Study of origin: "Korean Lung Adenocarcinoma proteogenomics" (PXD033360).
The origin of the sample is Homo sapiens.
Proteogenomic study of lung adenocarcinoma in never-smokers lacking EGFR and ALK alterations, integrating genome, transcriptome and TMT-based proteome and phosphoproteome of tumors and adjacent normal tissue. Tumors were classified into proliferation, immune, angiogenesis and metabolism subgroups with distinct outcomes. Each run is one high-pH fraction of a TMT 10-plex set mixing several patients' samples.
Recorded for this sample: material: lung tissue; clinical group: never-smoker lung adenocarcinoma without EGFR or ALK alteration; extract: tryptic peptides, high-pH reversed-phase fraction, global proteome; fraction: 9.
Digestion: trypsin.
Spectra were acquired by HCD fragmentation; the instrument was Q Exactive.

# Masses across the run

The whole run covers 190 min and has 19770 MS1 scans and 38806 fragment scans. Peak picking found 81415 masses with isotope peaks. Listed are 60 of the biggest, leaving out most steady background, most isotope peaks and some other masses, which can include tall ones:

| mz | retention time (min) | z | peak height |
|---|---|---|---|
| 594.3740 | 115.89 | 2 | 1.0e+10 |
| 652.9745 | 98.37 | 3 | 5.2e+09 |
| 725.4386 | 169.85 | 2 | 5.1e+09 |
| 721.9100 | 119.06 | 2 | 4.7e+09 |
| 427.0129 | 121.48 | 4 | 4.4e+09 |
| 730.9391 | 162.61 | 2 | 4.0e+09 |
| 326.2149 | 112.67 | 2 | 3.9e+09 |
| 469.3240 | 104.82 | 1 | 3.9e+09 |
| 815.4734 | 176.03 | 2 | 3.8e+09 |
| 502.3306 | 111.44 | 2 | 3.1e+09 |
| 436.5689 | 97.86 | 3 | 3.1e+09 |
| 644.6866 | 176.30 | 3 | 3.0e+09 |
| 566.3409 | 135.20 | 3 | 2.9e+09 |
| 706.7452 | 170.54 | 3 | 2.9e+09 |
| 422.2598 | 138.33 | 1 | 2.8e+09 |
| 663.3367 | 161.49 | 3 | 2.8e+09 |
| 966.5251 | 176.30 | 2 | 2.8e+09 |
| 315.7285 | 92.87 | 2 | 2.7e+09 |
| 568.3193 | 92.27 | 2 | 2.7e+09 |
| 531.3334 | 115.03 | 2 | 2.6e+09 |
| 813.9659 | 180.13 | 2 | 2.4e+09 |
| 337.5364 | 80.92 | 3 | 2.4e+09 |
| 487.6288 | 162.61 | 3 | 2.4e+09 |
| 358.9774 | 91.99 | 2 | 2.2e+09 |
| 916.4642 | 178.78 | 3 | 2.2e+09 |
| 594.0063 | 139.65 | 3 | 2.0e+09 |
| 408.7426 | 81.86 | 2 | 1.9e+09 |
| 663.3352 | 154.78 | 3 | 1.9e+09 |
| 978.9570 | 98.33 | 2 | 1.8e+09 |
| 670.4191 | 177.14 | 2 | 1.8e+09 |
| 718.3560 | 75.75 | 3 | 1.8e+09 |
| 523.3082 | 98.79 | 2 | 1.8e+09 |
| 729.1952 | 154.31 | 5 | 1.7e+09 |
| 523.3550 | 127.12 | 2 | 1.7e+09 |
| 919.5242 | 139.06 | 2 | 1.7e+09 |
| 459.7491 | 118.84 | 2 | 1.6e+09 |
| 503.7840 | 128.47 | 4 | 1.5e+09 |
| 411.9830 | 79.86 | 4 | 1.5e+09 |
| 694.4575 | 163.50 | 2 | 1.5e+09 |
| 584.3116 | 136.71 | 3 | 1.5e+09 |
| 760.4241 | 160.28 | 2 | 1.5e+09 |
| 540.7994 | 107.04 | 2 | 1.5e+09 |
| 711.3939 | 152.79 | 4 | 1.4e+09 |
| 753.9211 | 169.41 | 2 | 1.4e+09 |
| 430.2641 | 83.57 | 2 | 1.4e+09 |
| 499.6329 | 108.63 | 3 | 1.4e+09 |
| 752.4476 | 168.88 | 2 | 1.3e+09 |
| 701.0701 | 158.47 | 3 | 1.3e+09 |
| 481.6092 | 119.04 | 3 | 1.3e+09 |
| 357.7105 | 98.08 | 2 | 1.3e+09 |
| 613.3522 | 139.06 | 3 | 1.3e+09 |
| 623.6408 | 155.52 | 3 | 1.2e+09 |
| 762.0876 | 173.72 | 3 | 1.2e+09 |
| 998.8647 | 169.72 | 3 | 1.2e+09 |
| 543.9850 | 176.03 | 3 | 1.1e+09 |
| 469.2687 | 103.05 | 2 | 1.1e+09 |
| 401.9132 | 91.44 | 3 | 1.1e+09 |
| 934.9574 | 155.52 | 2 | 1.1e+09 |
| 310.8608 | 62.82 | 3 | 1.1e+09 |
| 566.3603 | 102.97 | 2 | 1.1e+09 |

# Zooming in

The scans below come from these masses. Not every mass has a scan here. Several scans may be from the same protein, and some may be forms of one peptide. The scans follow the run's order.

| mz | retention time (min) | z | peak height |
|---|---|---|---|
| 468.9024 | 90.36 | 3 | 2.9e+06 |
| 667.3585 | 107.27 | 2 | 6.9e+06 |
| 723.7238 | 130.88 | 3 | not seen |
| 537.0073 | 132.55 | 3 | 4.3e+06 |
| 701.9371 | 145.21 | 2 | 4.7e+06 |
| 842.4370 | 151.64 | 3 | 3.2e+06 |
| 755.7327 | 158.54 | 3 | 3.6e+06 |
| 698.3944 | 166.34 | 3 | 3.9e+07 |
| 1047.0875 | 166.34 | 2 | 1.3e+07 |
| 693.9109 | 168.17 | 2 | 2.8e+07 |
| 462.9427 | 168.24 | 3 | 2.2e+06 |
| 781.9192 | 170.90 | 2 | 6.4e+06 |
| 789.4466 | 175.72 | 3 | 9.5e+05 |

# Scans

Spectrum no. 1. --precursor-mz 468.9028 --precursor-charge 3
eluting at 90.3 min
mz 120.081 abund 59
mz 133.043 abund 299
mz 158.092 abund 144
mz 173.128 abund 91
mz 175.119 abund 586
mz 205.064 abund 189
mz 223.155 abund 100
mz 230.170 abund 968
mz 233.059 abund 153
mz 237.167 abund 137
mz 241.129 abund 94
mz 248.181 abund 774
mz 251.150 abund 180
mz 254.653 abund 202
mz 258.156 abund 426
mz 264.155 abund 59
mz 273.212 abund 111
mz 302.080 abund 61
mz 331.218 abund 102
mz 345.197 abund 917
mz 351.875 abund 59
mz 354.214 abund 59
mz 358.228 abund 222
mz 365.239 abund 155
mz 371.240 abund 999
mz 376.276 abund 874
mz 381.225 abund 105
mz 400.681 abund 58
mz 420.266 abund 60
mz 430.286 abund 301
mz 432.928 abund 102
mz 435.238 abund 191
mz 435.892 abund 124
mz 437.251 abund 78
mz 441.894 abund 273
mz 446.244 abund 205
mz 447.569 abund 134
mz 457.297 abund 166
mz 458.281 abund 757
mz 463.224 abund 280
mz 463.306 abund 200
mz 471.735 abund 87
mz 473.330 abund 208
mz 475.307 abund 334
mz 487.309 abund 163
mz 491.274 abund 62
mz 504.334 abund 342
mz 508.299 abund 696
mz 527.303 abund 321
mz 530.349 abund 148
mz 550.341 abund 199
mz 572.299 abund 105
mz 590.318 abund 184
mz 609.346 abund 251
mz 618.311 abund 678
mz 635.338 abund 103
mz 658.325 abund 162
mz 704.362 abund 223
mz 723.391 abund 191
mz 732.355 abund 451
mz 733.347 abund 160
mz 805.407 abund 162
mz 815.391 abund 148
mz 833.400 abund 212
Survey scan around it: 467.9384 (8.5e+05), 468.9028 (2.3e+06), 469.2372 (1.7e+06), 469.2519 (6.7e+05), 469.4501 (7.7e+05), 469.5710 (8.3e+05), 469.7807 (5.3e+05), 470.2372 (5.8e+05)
Peptide: (+229.16)-DLC(+57.02)NTHLM(+15.99)R (99%)
Protein: DNA-dependent protein kinase catalytic subunit (PRKDC, P78527)
Peaks accounted for:
* 371.240 = y3-CH4SO
* 230.170 = tag ion
* 345.197 = b1
* 458.281 = b2
* 508.299 = y4-CH4SO
* 618.311 = b3
* 175.119 = y1
* 732.355 = b4
* 258.156 = y2-CH4SO
* 430.286 = a2
* 133.043 = imm. C(cam)
* 463.224 = precursor-NH3 3+
* 609.346 = y5-CH4SO
* 704.362 = a4
* 833.400 = b5
* 435.238 = y3
* 723.391 = y6-CH4SO
* 590.318 = a3
* 805.407 = a5
* 815.391 = b5-H2O
* 158.092 = y1-NH3
* 447.569 = precursor-CH4SO 3+
* 572.299 = y4

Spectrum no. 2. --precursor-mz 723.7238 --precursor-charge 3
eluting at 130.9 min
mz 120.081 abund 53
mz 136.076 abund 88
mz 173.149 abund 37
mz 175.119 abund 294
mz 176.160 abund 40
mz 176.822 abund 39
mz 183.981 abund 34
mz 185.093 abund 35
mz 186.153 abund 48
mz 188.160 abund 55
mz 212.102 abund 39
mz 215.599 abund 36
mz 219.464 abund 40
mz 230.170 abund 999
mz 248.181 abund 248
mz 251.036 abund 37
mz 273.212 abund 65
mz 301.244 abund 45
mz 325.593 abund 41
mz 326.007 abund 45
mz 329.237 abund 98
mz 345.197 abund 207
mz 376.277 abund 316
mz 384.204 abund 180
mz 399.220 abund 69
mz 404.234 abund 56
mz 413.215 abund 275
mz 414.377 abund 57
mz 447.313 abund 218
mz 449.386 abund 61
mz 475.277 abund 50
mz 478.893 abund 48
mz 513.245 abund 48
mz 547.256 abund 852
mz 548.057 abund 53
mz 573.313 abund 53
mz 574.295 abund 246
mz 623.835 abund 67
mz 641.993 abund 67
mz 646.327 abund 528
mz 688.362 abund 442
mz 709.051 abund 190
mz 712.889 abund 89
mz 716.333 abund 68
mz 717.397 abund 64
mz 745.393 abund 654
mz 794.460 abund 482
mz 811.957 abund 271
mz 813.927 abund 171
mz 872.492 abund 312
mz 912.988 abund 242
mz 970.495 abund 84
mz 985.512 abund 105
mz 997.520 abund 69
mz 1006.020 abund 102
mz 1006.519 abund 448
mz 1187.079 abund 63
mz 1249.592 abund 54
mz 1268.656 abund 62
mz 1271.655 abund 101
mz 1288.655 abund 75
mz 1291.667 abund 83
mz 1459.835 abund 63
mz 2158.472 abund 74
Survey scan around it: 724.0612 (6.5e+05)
Peptide: (+229.16)-DSDVVPFRETPSYAK(+229.16) (99%)
Protein: SH3 and multiple ankyrin repeat domains protein 3 (SHANK3, Q9BYB0)
Peaks accounted for:
* 230.170 = tag ion
* 547.256 = b3
* 745.393 = b5
* 646.327 = b4
* 794.460 = y5
* 688.362 = b10 2+
* 376.277 = y1
* 811.957 = y12 2+
* 912.988 = y14 2+
* 447.313 = y2
* 345.197 = b1
* 712.889 = y10 2+
* 136.076 = imm. Y
* 717.397 = a5
* 404.234 = a2
* 120.081 = imm. F
* 573.313 = b8 2+
* 185.093 = int. PS

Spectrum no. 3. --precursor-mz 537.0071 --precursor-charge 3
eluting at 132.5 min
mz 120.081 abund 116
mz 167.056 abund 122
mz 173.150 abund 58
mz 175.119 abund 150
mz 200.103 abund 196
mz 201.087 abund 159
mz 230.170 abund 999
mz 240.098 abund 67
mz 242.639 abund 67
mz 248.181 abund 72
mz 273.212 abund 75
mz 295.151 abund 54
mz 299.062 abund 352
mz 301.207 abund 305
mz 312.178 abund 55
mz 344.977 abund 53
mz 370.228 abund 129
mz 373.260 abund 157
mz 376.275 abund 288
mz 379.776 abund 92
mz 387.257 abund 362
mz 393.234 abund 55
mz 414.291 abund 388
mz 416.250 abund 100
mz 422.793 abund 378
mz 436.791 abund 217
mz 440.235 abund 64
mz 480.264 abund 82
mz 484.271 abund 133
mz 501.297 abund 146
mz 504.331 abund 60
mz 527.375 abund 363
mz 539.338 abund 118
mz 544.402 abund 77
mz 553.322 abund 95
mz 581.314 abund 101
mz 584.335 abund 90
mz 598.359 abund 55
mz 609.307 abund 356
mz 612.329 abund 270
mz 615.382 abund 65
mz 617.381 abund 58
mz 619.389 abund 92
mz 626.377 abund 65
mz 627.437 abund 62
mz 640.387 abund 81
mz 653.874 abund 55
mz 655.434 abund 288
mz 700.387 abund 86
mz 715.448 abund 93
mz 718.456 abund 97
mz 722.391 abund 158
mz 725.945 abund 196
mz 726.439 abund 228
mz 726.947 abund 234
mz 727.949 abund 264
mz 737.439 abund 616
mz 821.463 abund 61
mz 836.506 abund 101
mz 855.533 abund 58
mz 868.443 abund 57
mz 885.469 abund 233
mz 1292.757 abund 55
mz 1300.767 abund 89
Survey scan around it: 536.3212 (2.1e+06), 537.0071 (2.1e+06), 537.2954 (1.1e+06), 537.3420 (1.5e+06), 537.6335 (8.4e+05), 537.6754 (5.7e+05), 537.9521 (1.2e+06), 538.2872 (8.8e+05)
Peptide: (+229.16)-WK(+229.16)VPTYK(+229.16) (99%)
Protein: DNA-dependent protein kinase catalytic subunit (PRKDC, P78527)
Peaks accounted for:
* 230.170 = tag ion
* 737.439 = y4
* 387.257 = b2 2+
* 376.275 = y1
* 436.791 = b3 2+
* 539.338 = y2
* 836.506 = y5
* 416.250 = b1
* 640.387 = y3

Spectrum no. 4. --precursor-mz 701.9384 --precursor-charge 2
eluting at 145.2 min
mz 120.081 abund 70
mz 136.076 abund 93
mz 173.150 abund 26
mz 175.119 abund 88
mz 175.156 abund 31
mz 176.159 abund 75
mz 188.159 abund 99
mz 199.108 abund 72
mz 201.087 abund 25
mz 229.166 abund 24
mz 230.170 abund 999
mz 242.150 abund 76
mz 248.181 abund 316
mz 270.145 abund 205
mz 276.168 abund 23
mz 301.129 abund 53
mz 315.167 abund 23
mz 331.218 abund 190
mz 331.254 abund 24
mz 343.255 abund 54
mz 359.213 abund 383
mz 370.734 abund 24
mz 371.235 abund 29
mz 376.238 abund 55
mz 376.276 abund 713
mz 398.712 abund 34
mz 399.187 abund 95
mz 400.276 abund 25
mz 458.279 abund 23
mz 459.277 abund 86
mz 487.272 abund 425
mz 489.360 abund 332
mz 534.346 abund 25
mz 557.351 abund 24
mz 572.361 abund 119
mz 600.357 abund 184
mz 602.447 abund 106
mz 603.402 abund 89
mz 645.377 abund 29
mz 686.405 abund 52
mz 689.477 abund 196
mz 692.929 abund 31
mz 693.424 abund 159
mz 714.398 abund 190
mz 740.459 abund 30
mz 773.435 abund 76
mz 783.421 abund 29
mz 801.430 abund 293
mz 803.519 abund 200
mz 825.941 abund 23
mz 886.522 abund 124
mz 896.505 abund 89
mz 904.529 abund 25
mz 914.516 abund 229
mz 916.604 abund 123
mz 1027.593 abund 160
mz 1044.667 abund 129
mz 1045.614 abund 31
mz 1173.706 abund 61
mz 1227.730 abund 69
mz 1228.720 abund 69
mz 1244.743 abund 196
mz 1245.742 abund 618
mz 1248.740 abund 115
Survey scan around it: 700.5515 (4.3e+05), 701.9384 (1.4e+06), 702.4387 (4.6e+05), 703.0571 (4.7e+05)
Peptide: (+229.16)-EQLNSLLK(+229.16) (99%)
Protein: Ras association domain-containing protein 6 (RASSF6, Q6ZTQ3)
Peaks accounted for:
* 230.170 = tag ion
* 376.276 = y1
* 487.272 = b2
* 359.213 = b1
* 489.360 = y2
* 801.430 = b5
* 914.516 = b6
* 803.519 = y5
* 689.477 = y4
* 331.218 = a1
* 714.398 = b4
* 600.357 = b3
* 1027.593 = b7
* 693.424 = precursor-NH3 2+
* 1044.667 = y7
* 886.522 = a6
* 916.604 = y6
* 572.361 = a3
* 602.447 = y3
* 896.505 = b6-H2O
* 459.277 = a2
* 242.150 = int. QL
* 773.435 = a5
* 686.405 = a4
* 692.929 = precursor-H2O 2+
* 783.421 = b5-H2O
* 315.167 = int. LNS

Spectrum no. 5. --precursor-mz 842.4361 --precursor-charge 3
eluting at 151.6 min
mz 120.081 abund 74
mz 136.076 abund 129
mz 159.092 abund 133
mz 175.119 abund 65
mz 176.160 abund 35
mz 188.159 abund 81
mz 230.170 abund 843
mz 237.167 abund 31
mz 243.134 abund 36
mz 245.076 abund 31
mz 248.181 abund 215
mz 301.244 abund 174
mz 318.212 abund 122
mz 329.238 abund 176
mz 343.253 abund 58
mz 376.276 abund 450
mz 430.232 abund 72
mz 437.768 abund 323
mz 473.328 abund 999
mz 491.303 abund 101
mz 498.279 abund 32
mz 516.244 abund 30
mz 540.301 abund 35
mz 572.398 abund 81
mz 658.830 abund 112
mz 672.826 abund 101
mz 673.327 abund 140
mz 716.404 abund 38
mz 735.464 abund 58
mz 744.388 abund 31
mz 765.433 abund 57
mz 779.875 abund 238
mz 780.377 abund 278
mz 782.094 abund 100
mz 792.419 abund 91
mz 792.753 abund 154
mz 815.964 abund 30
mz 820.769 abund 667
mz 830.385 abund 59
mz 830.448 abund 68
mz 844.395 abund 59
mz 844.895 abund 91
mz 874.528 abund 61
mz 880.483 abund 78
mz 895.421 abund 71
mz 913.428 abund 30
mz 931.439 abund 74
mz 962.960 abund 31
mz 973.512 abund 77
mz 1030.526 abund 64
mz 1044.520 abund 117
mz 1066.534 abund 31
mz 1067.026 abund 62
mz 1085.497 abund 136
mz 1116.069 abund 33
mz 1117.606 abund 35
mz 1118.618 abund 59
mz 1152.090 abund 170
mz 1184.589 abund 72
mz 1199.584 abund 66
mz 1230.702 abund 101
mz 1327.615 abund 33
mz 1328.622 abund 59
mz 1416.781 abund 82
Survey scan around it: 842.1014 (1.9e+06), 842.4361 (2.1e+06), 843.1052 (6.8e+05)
Peptide: (+229.16)-VC(+57.02)M(+15.99)EETLWLQDNIRDK(+229.16) via the M+1 peak (99%)
Protein: Integrin alpha-6 (ITGA6, P23229)
Peaks accounted for:
* 230.170 = tag ion
* 820.769 = precursor-CH4SO 3+
* 376.276 = y1
* 437.768 = y5 2+
* 329.238 = b1
* 301.244 = a1
* 159.092 = imm. W
* 1044.520 = b7-CH4SO
* 491.303 = y2
* 1230.702 = y8
* 1416.781 = y9
* 880.483 = y12 2+
* 931.439 = b6-CH4SO
* 874.528 = y5
* 1118.618 = y7 13C
* 765.433 = y10 2+
* 1117.606 = y7
* 815.964 = y11 2+

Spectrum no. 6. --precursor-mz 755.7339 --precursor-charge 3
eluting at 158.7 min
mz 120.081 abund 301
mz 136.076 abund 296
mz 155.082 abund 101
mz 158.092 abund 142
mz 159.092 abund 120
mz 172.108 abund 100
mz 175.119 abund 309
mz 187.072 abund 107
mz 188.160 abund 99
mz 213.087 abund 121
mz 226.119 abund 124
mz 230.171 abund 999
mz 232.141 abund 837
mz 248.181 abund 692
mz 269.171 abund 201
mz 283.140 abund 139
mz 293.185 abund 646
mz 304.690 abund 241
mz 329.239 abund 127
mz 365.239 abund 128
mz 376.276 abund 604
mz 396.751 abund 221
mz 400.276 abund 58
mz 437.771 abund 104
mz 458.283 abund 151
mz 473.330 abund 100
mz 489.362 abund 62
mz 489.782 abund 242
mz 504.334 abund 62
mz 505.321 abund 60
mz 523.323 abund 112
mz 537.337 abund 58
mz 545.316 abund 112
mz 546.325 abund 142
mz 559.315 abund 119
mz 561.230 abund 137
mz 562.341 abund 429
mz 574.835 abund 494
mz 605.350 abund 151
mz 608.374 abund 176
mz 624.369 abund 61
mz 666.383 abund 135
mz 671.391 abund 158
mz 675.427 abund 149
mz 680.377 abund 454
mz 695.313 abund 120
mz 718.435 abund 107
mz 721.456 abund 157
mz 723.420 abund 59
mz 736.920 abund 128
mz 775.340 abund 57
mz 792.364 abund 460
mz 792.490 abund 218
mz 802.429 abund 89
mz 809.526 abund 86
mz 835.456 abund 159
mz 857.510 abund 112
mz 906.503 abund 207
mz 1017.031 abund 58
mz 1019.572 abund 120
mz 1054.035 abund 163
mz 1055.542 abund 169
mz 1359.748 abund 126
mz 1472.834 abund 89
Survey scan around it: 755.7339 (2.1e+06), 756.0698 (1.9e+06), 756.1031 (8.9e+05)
Peptide: (+229.16)-VEFLRNELEIPGQYDGR via the M+1 peak (99%)
Protein: DNA-dependent protein kinase catalytic subunit (PRKDC, P78527)
Peaks accounted for:
* 230.171 = tag ion
* 232.141 = y2
* 792.364 = y7
* 680.377 = b9 2+
* 175.119 = y1
* 120.081 = imm. F
* 136.076 = imm. Y
* 458.283 = b2
* 605.350 = b3
* 158.092 = y1-NH3
* 283.140 = int. PGQ
* 561.230 = int. PGQYD
* 736.920 = b10 2+
* 329.239 = b1
* 1359.748 = b9
* 695.313 = y6
* 559.315 = b7 2+
* 857.510 = b5-NH3
* 718.435 = b4
* 437.771 = b5 2+
* 1472.834 = b10
* 1017.031 = b15 2+
* 775.340 = y7-NH3

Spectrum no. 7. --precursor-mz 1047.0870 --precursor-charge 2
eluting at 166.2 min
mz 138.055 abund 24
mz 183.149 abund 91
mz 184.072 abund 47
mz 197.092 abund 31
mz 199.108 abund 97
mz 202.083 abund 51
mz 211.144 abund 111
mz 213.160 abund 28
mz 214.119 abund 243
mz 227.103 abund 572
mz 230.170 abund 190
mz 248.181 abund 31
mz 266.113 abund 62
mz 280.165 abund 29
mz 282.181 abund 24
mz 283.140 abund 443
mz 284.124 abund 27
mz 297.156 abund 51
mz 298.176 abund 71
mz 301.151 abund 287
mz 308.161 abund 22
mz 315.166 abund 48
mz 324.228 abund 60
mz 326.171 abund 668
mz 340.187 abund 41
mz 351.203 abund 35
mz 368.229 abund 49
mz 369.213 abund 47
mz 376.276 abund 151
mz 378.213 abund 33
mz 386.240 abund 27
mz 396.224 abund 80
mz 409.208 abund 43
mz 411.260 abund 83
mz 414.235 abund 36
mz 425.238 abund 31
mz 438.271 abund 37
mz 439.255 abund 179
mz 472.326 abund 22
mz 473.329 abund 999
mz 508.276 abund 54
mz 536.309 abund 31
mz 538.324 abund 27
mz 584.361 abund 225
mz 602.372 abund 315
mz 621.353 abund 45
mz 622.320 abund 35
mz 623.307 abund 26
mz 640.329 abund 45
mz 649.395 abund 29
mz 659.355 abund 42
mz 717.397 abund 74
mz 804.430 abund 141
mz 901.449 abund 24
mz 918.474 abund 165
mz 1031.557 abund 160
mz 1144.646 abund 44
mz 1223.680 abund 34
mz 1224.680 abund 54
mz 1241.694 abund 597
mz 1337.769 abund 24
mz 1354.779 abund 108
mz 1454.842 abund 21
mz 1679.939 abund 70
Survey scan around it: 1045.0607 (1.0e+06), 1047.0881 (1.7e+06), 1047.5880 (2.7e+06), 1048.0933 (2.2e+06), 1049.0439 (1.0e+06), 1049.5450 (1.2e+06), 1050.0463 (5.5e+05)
Peptide: VNSLPEVLPILNSDEPK(+229.16) (99%)
Protein: Integrin alpha-6 (ITGA6, P23229)
Peaks accounted for:
* 473.329 = y2
* 326.171 = int. PEV
* 1241.694 = y9
* 227.103 = int. PE
* 283.140 = b3-H2O
* 602.372 = y3
* 301.151 = b3
* 214.119 = b2
* 584.361 = y3-H2O
* 230.170 = tag ion
* 439.255 = int. LPEV
* 918.474 = y6
* 1031.557 = y7
* 376.276 = y1
* 804.430 = y5
* 211.144 = int. LP
* 1354.779 = y10
* 199.108 = int. PE-CO
* 183.149 = int. LP-CO
* 396.224 = b4-H2O
* 717.397 = y4
* 298.176 = int. SLP
* 1679.939 = y13
* 324.228 = int. LPI
* 202.083 = int. NS
* 297.156 = int. NSL-H2O
* 315.166 = int. NSL
* 184.072 = int. NS-H2O
* 621.353 = y9 2+
* 640.329 = b6
* 1144.646 = y8
* 340.187 = int. LPE
* 438.271 = int. PILN
* 414.235 = b4
* 622.320 = b6-H2O
* 1223.680 = y9-H2O
* 536.309 = int. PEVLP
* 197.092 = b2-NH3
* 280.165 = int. SLP-H2O
* 649.395 = int. PEVLPI
* 213.160 = int. VL
* 386.240 = a4
* 284.124 = b3-NH3
* 623.307 = b6-NH3
* 901.449 = y6-NH3
* 308.161 = int. PEV-H2O

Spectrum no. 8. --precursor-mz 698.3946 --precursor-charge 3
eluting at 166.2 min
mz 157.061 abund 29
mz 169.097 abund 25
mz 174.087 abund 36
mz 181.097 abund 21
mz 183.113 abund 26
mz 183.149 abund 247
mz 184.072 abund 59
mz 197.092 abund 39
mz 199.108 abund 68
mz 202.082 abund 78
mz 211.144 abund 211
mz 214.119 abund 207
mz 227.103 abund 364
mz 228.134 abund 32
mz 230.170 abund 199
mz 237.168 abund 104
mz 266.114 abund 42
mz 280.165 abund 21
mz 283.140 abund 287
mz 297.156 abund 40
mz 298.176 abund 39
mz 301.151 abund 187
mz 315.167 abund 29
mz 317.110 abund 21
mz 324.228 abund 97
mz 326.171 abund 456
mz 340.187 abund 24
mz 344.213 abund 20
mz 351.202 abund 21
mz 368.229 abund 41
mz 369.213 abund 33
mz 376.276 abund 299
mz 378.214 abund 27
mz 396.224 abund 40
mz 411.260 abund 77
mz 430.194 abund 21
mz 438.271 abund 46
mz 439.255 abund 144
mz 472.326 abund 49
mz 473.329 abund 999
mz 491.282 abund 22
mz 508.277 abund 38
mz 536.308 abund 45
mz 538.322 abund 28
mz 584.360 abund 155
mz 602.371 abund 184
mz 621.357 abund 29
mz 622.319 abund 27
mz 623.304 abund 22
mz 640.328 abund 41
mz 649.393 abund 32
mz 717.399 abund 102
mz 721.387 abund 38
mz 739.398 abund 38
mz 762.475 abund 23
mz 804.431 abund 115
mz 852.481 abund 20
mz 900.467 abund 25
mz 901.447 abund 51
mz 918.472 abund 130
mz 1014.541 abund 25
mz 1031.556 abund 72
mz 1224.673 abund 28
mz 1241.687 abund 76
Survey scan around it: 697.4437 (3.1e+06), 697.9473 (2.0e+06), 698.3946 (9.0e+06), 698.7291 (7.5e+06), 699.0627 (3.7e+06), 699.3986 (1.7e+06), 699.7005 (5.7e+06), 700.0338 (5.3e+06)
Same neutral mass as scan 7, at another charge and at about the same time. The peaks in common include that scan's y2, y3, y4, y5, y6, y7, y9 and y9 2+.
Peptide: VNSLPEVLPILNSDEPK(+229.16) (99%)
Protein: Integrin alpha-6 (ITGA6, P23229)
Peaks accounted for:
* 473.329 = y2
* 326.171 = int. PEV
* 227.103 = int. PE
* 376.276 = y1
* 283.140 = b3-H2O
* 183.149 = int. LP-CO
* 211.144 = int. LP
* 214.119 = b2
* 230.170 = tag ion
* 301.151 = b3
* 602.371 = y3
* 584.360 = y3-H2O
* 439.255 = int. LPEV
* 918.472 = y6
* 804.431 = y5
* 237.168 = y2 2+
* 717.399 = y4
* 324.228 = int. LPI
* 202.082 = int. NS
* 1241.687 = y9
* 1031.556 = y7
* 199.108 = int. PE-CO
* 184.072 = int. NS-H2O
* 901.447 = y6-NH3
* 438.271 = int. PILN
* 536.308 = int. PEVLP
* 640.328 = b6
* 297.156 = int. NSL-H2O
* 396.224 = b4-H2O
* 298.176 = int. SLP
* 197.092 = b2-NH3
* 739.398 = b7
* 721.387 = b7-H2O
* 174.087 = int. NS-CO
* 649.393 = int. PEVLPI
* 228.134 = int. LN
* 621.357 = y9 2+
* 315.167 = int. NSL
* 1224.673 = y9-NH3
* 622.319 = b6-H2O
* 900.467 = y6-H2O
* 340.187 = int. LPE
* 623.304 = b6-NH3
* 430.194 = int. LNSD
* 317.110 = int. NSD
* 280.165 = int. SLP-H2O
* 852.481 = b8

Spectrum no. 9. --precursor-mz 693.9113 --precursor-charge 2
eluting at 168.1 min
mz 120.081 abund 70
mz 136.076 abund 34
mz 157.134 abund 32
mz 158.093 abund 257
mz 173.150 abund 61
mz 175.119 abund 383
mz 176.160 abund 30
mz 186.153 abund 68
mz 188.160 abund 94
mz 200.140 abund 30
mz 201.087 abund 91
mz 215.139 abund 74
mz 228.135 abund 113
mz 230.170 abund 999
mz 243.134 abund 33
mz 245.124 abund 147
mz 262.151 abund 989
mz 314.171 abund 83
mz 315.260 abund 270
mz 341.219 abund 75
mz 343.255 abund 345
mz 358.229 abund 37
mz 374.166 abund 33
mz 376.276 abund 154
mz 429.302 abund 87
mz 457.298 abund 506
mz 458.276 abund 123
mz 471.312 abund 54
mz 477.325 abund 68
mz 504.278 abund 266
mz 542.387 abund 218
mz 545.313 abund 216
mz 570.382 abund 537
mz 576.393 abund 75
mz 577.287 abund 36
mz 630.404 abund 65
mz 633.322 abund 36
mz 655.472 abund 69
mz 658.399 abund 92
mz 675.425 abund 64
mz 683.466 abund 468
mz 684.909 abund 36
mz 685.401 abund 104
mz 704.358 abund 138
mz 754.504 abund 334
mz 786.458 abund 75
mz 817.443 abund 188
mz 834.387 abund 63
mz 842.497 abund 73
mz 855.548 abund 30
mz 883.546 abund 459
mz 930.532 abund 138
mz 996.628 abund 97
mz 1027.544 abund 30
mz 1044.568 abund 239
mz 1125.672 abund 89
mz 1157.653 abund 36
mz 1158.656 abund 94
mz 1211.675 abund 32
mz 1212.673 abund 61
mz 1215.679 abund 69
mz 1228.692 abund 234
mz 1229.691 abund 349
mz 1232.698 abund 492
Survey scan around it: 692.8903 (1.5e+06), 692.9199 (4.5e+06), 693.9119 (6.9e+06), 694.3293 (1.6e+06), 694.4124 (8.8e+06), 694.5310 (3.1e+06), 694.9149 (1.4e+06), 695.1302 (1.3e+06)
Peptide: (+229.16)-LNLIAELESR (99%)
Protein: Surfeit locus protein 1 (SURF1, Q15526)
Peaks accounted for:
* 230.170 = tag ion
* 262.151 = y2
* 570.382 = b3
* 457.298 = b2
* 683.466 = b4
* 883.546 = b6
* 175.119 = y1
* 343.255 = b1
* 754.504 = b5
* 315.260 = a1
* 504.278 = y4
* 158.093 = y1-NH3
* 1044.568 = y9
* 542.387 = a3
* 817.443 = y7
* 245.124 = y2-NH3
* 930.532 = y8
* 704.358 = y6
* 228.135 = int. NL
* 685.401 = precursor-NH3 2+
* 996.628 = b7
* 201.087 = int. AE
* 1125.672 = b8
* 429.302 = a2
* 314.171 = int. IAE
* 341.219 = int. NLI
* 215.139 = int. EL-CO
* 655.472 = a4
* 684.909 = precursor-H2O 2+
* 633.322 = y5
* 243.134 = int. EL
* 374.166 = y3-NH3
* 855.548 = a6
* 1027.544 = y9-NH3
* 200.140 = int. NL-CO

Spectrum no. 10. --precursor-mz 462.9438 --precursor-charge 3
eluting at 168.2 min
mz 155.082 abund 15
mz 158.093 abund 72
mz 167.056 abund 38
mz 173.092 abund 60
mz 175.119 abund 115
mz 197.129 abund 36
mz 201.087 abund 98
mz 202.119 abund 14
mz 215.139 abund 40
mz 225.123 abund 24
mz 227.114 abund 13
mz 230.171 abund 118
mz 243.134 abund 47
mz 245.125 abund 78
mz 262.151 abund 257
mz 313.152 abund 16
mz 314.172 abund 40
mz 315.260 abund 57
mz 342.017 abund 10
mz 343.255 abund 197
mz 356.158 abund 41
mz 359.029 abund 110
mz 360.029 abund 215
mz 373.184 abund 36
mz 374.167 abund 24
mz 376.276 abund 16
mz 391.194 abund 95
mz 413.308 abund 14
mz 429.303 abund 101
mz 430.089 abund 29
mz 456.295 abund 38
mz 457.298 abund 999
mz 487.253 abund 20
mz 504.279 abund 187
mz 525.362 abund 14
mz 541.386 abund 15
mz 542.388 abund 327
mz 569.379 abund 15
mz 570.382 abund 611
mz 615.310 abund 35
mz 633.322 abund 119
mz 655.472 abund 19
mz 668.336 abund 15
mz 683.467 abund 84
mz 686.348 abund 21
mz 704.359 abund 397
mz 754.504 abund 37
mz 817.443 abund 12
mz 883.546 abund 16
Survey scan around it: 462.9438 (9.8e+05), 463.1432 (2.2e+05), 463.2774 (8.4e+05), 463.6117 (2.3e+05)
The same neutral mass as scan 9, at another charge and at about the same time. The peaks in common include scan 9's b5, b6, y1, y2, y4, y5, y6 and y7.
Peptide: (+229.16)-LNLIAELESR (99%)
Protein: Surfeit locus protein 1 (SURF1, Q15526)
Peaks accounted for:
* 457.298 = b2
* 570.382 = b3
* 704.359 = y6
* 542.388 = a3
* 262.151 = y2
* 343.255 = b1
* 504.279 = y4
* 633.322 = y5
* 230.171 = tag ion
* 175.119 = y1
* 429.303 = a2
* 201.087 = int. AE
* 391.194 = y3
* 683.467 = b4
* 245.125 = y2-NH3
* 158.093 = y1-NH3
* 173.092 = int. AE-CO
* 315.260 = a1
* 243.134 = int. EL
* 314.172 = int. IAE
* 215.139 = int. EL-CO
* 754.504 = b5
* 373.184 = y3-H2O
* 615.310 = y5-H2O
* 225.123 = int. EL-H2O
* 374.167 = y3-NH3
* 686.348 = y6-H2O
* 487.253 = y4-NH3
* 655.472 = a4
* 883.546 = b6
* 817.443 = y7

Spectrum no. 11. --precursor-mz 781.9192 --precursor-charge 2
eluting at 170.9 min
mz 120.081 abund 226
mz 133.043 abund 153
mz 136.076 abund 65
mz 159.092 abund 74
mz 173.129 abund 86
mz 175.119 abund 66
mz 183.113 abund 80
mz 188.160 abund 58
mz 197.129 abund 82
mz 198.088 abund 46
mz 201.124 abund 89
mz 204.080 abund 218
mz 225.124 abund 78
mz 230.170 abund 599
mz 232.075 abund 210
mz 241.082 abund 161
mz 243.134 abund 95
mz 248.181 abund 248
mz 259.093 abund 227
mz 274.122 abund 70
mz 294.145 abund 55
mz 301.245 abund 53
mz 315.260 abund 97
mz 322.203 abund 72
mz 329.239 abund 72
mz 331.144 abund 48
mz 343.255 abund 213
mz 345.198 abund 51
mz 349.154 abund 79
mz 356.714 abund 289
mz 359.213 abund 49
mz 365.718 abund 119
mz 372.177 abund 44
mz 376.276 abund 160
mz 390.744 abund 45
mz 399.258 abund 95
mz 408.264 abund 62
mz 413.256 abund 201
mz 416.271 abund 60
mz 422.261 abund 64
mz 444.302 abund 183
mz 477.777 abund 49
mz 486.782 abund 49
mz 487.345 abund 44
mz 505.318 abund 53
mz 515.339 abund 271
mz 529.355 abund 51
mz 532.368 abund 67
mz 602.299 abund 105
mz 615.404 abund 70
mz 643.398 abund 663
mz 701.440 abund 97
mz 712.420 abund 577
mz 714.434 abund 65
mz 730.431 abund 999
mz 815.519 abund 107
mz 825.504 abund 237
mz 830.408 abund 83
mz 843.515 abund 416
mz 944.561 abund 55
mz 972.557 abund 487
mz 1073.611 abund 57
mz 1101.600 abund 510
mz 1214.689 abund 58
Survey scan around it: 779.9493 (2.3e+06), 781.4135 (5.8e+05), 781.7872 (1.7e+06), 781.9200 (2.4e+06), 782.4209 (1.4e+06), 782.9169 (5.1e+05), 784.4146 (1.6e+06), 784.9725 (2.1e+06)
Peptide: (+229.16)-ITAQSIEELC(+57.02)AV (99%)
Protein: DNA-dependent protein kinase catalytic subunit (PRKDC, P78527)
Peaks accounted for:
* 730.431 = b5
* 643.398 = b4
* 230.170 = tag ion
* 712.420 = b5-H2O
* 1101.600 = b8
* 972.557 = b7
* 843.515 = b6
* 515.339 = b3
* 825.504 = b6-H2O
* 259.093 = int. EE
* 204.080 = int. C(+57.02)A-CO
* 343.255 = b1
* 232.075 = int. C(+57.02)A
* 444.302 = b2
* 241.082 = int. EE-H2O
* 133.043 = imm. C(cam)
* 815.519 = a6
* 315.260 = a1
* 243.134 = int. IE
* 201.124 = int. SI
* 173.129 = int. SI-CO
* 183.113 = int. SI-H2O
* 349.154 = y3
* 225.124 = int. IE-H2O
* 274.122 = int. LC(+57.02)
* 615.404 = a4
* 1214.689 = b9
* 1073.611 = a8
* 944.561 = a7
* 331.144 = y3-H2O
* 487.345 = a3
* 372.177 = int. IEE

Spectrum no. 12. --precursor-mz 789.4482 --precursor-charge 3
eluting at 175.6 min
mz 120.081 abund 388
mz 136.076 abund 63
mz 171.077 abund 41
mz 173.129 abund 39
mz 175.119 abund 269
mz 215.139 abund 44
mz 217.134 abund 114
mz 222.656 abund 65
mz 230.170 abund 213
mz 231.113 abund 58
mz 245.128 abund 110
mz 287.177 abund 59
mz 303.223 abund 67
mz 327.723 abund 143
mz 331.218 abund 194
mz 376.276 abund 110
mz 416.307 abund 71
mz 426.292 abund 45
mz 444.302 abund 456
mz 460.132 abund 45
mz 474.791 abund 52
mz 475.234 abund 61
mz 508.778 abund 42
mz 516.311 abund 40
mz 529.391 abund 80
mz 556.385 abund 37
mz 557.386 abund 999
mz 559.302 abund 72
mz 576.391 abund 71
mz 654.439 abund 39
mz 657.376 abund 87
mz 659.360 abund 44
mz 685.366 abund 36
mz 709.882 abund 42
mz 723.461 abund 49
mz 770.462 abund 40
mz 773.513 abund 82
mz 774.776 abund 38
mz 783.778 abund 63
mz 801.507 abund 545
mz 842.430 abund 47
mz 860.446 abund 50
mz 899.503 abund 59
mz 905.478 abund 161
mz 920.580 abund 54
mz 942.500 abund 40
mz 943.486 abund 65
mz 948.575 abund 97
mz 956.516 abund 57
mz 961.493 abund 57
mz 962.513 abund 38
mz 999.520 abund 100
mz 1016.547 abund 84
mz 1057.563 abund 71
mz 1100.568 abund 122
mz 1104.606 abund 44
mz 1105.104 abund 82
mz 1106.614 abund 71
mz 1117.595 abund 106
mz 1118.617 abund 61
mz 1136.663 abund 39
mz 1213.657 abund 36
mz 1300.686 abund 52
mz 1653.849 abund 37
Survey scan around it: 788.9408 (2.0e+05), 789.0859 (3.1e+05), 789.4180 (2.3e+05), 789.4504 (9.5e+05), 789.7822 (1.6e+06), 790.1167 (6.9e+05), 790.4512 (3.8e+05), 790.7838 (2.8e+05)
Peptide: (+229.16)-TLLPFFTSLTGGSLEELRR (99%)
Protein: DNA-dependent protein kinase catalytic subunit (PRKDC, P78527)
Peaks accounted for:
* 557.386 = b3
* 801.507 = b5
* 444.302 = b2
* 120.081 = imm. F
* 175.119 = y1
* 230.170 = tag ion
* 331.218 = b1
* 905.478 = y16 2+
* 1100.568 = y10-NH3
* 217.134 = int. PF-CO
* 245.128 = int. PF
* 1117.595 = y10
* 999.520 = y9-NH3
* 948.575 = b6
* 1016.547 = y9
* 773.513 = a5
* 529.391 = a3
* 559.302 = y10 2+
* 416.307 = a2
* 303.223 = a1
* 222.656 = y3 2+
* 783.778 = precursor-NH3 3+
* 287.177 = y4 2+
* 920.580 = a6
* 1300.686 = y12-NH3
* 426.292 = b2-H2O
* 215.139 = int. LT
* 659.360 = y12 2+
* 508.778 = y9 2+
* 709.882 = y13 2+
* 942.500 = y8-NH3
* 654.439 = b4
* 1136.663 = b8
* 1213.657 = y11-NH3
* 685.366 = y5-NH3

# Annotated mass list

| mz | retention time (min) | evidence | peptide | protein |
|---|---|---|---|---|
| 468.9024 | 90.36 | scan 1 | (+229.16)-DLC(+57.02)NTHLM(+15.99)R | PRKDC |
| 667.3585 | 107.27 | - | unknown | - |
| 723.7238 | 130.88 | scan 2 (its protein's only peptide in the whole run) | (+229.16)-DSDVVPFRETPSYAK(+229.16) | SHANK3 (rests on one peptide) |
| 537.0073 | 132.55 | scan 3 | (+229.16)-WK(+229.16)VPTYK(+229.16) | PRKDC |
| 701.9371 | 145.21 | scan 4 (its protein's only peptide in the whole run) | (+229.16)-EQLNSLLK(+229.16) | RASSF6 (rests on one peptide) |
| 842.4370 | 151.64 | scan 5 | (+229.16)-VC(+57.02)M(+15.99)EETLWLQDNIRDK(+229.16) via the M+1 peak | ITGA6 |
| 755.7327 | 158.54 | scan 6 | (+229.16)-VEFLRNELEIPGQYDGR via the M+1 peak | PRKDC |
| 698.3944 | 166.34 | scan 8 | VNSLPEVLPILNSDEPK(+229.16) | ITGA6 |
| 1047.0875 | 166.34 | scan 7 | VNSLPEVLPILNSDEPK(+229.16) | ITGA6 |
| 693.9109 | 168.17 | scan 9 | (+229.16)-LNLIAELESR | SURF1 |
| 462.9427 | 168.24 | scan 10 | (+229.16)-LNLIAELESR | SURF1 |
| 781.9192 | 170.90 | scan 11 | (+229.16)-ITAQSIEELC(+57.02)AV | PRKDC |
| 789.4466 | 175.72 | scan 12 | (+229.16)-TLLPFFTSLTGGSLEELRR | PRKDC |

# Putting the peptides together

- Scans 1, 3, 6, 11 and 12: 5 peptides of DNA-dependent protein kinase catalytic subunit (PRKDC, P78527). These scans cover residues 519-525, 1362-1370, 1423-1434, 1694-1712 and 3692-3708 of its 4128 residues.
- Scans 5, 7 and 8: 2 peptides of Integrin alpha-6 (ITGA6, P23229). These scans cover residues 600-615 and 636-652 of its 1130 residues.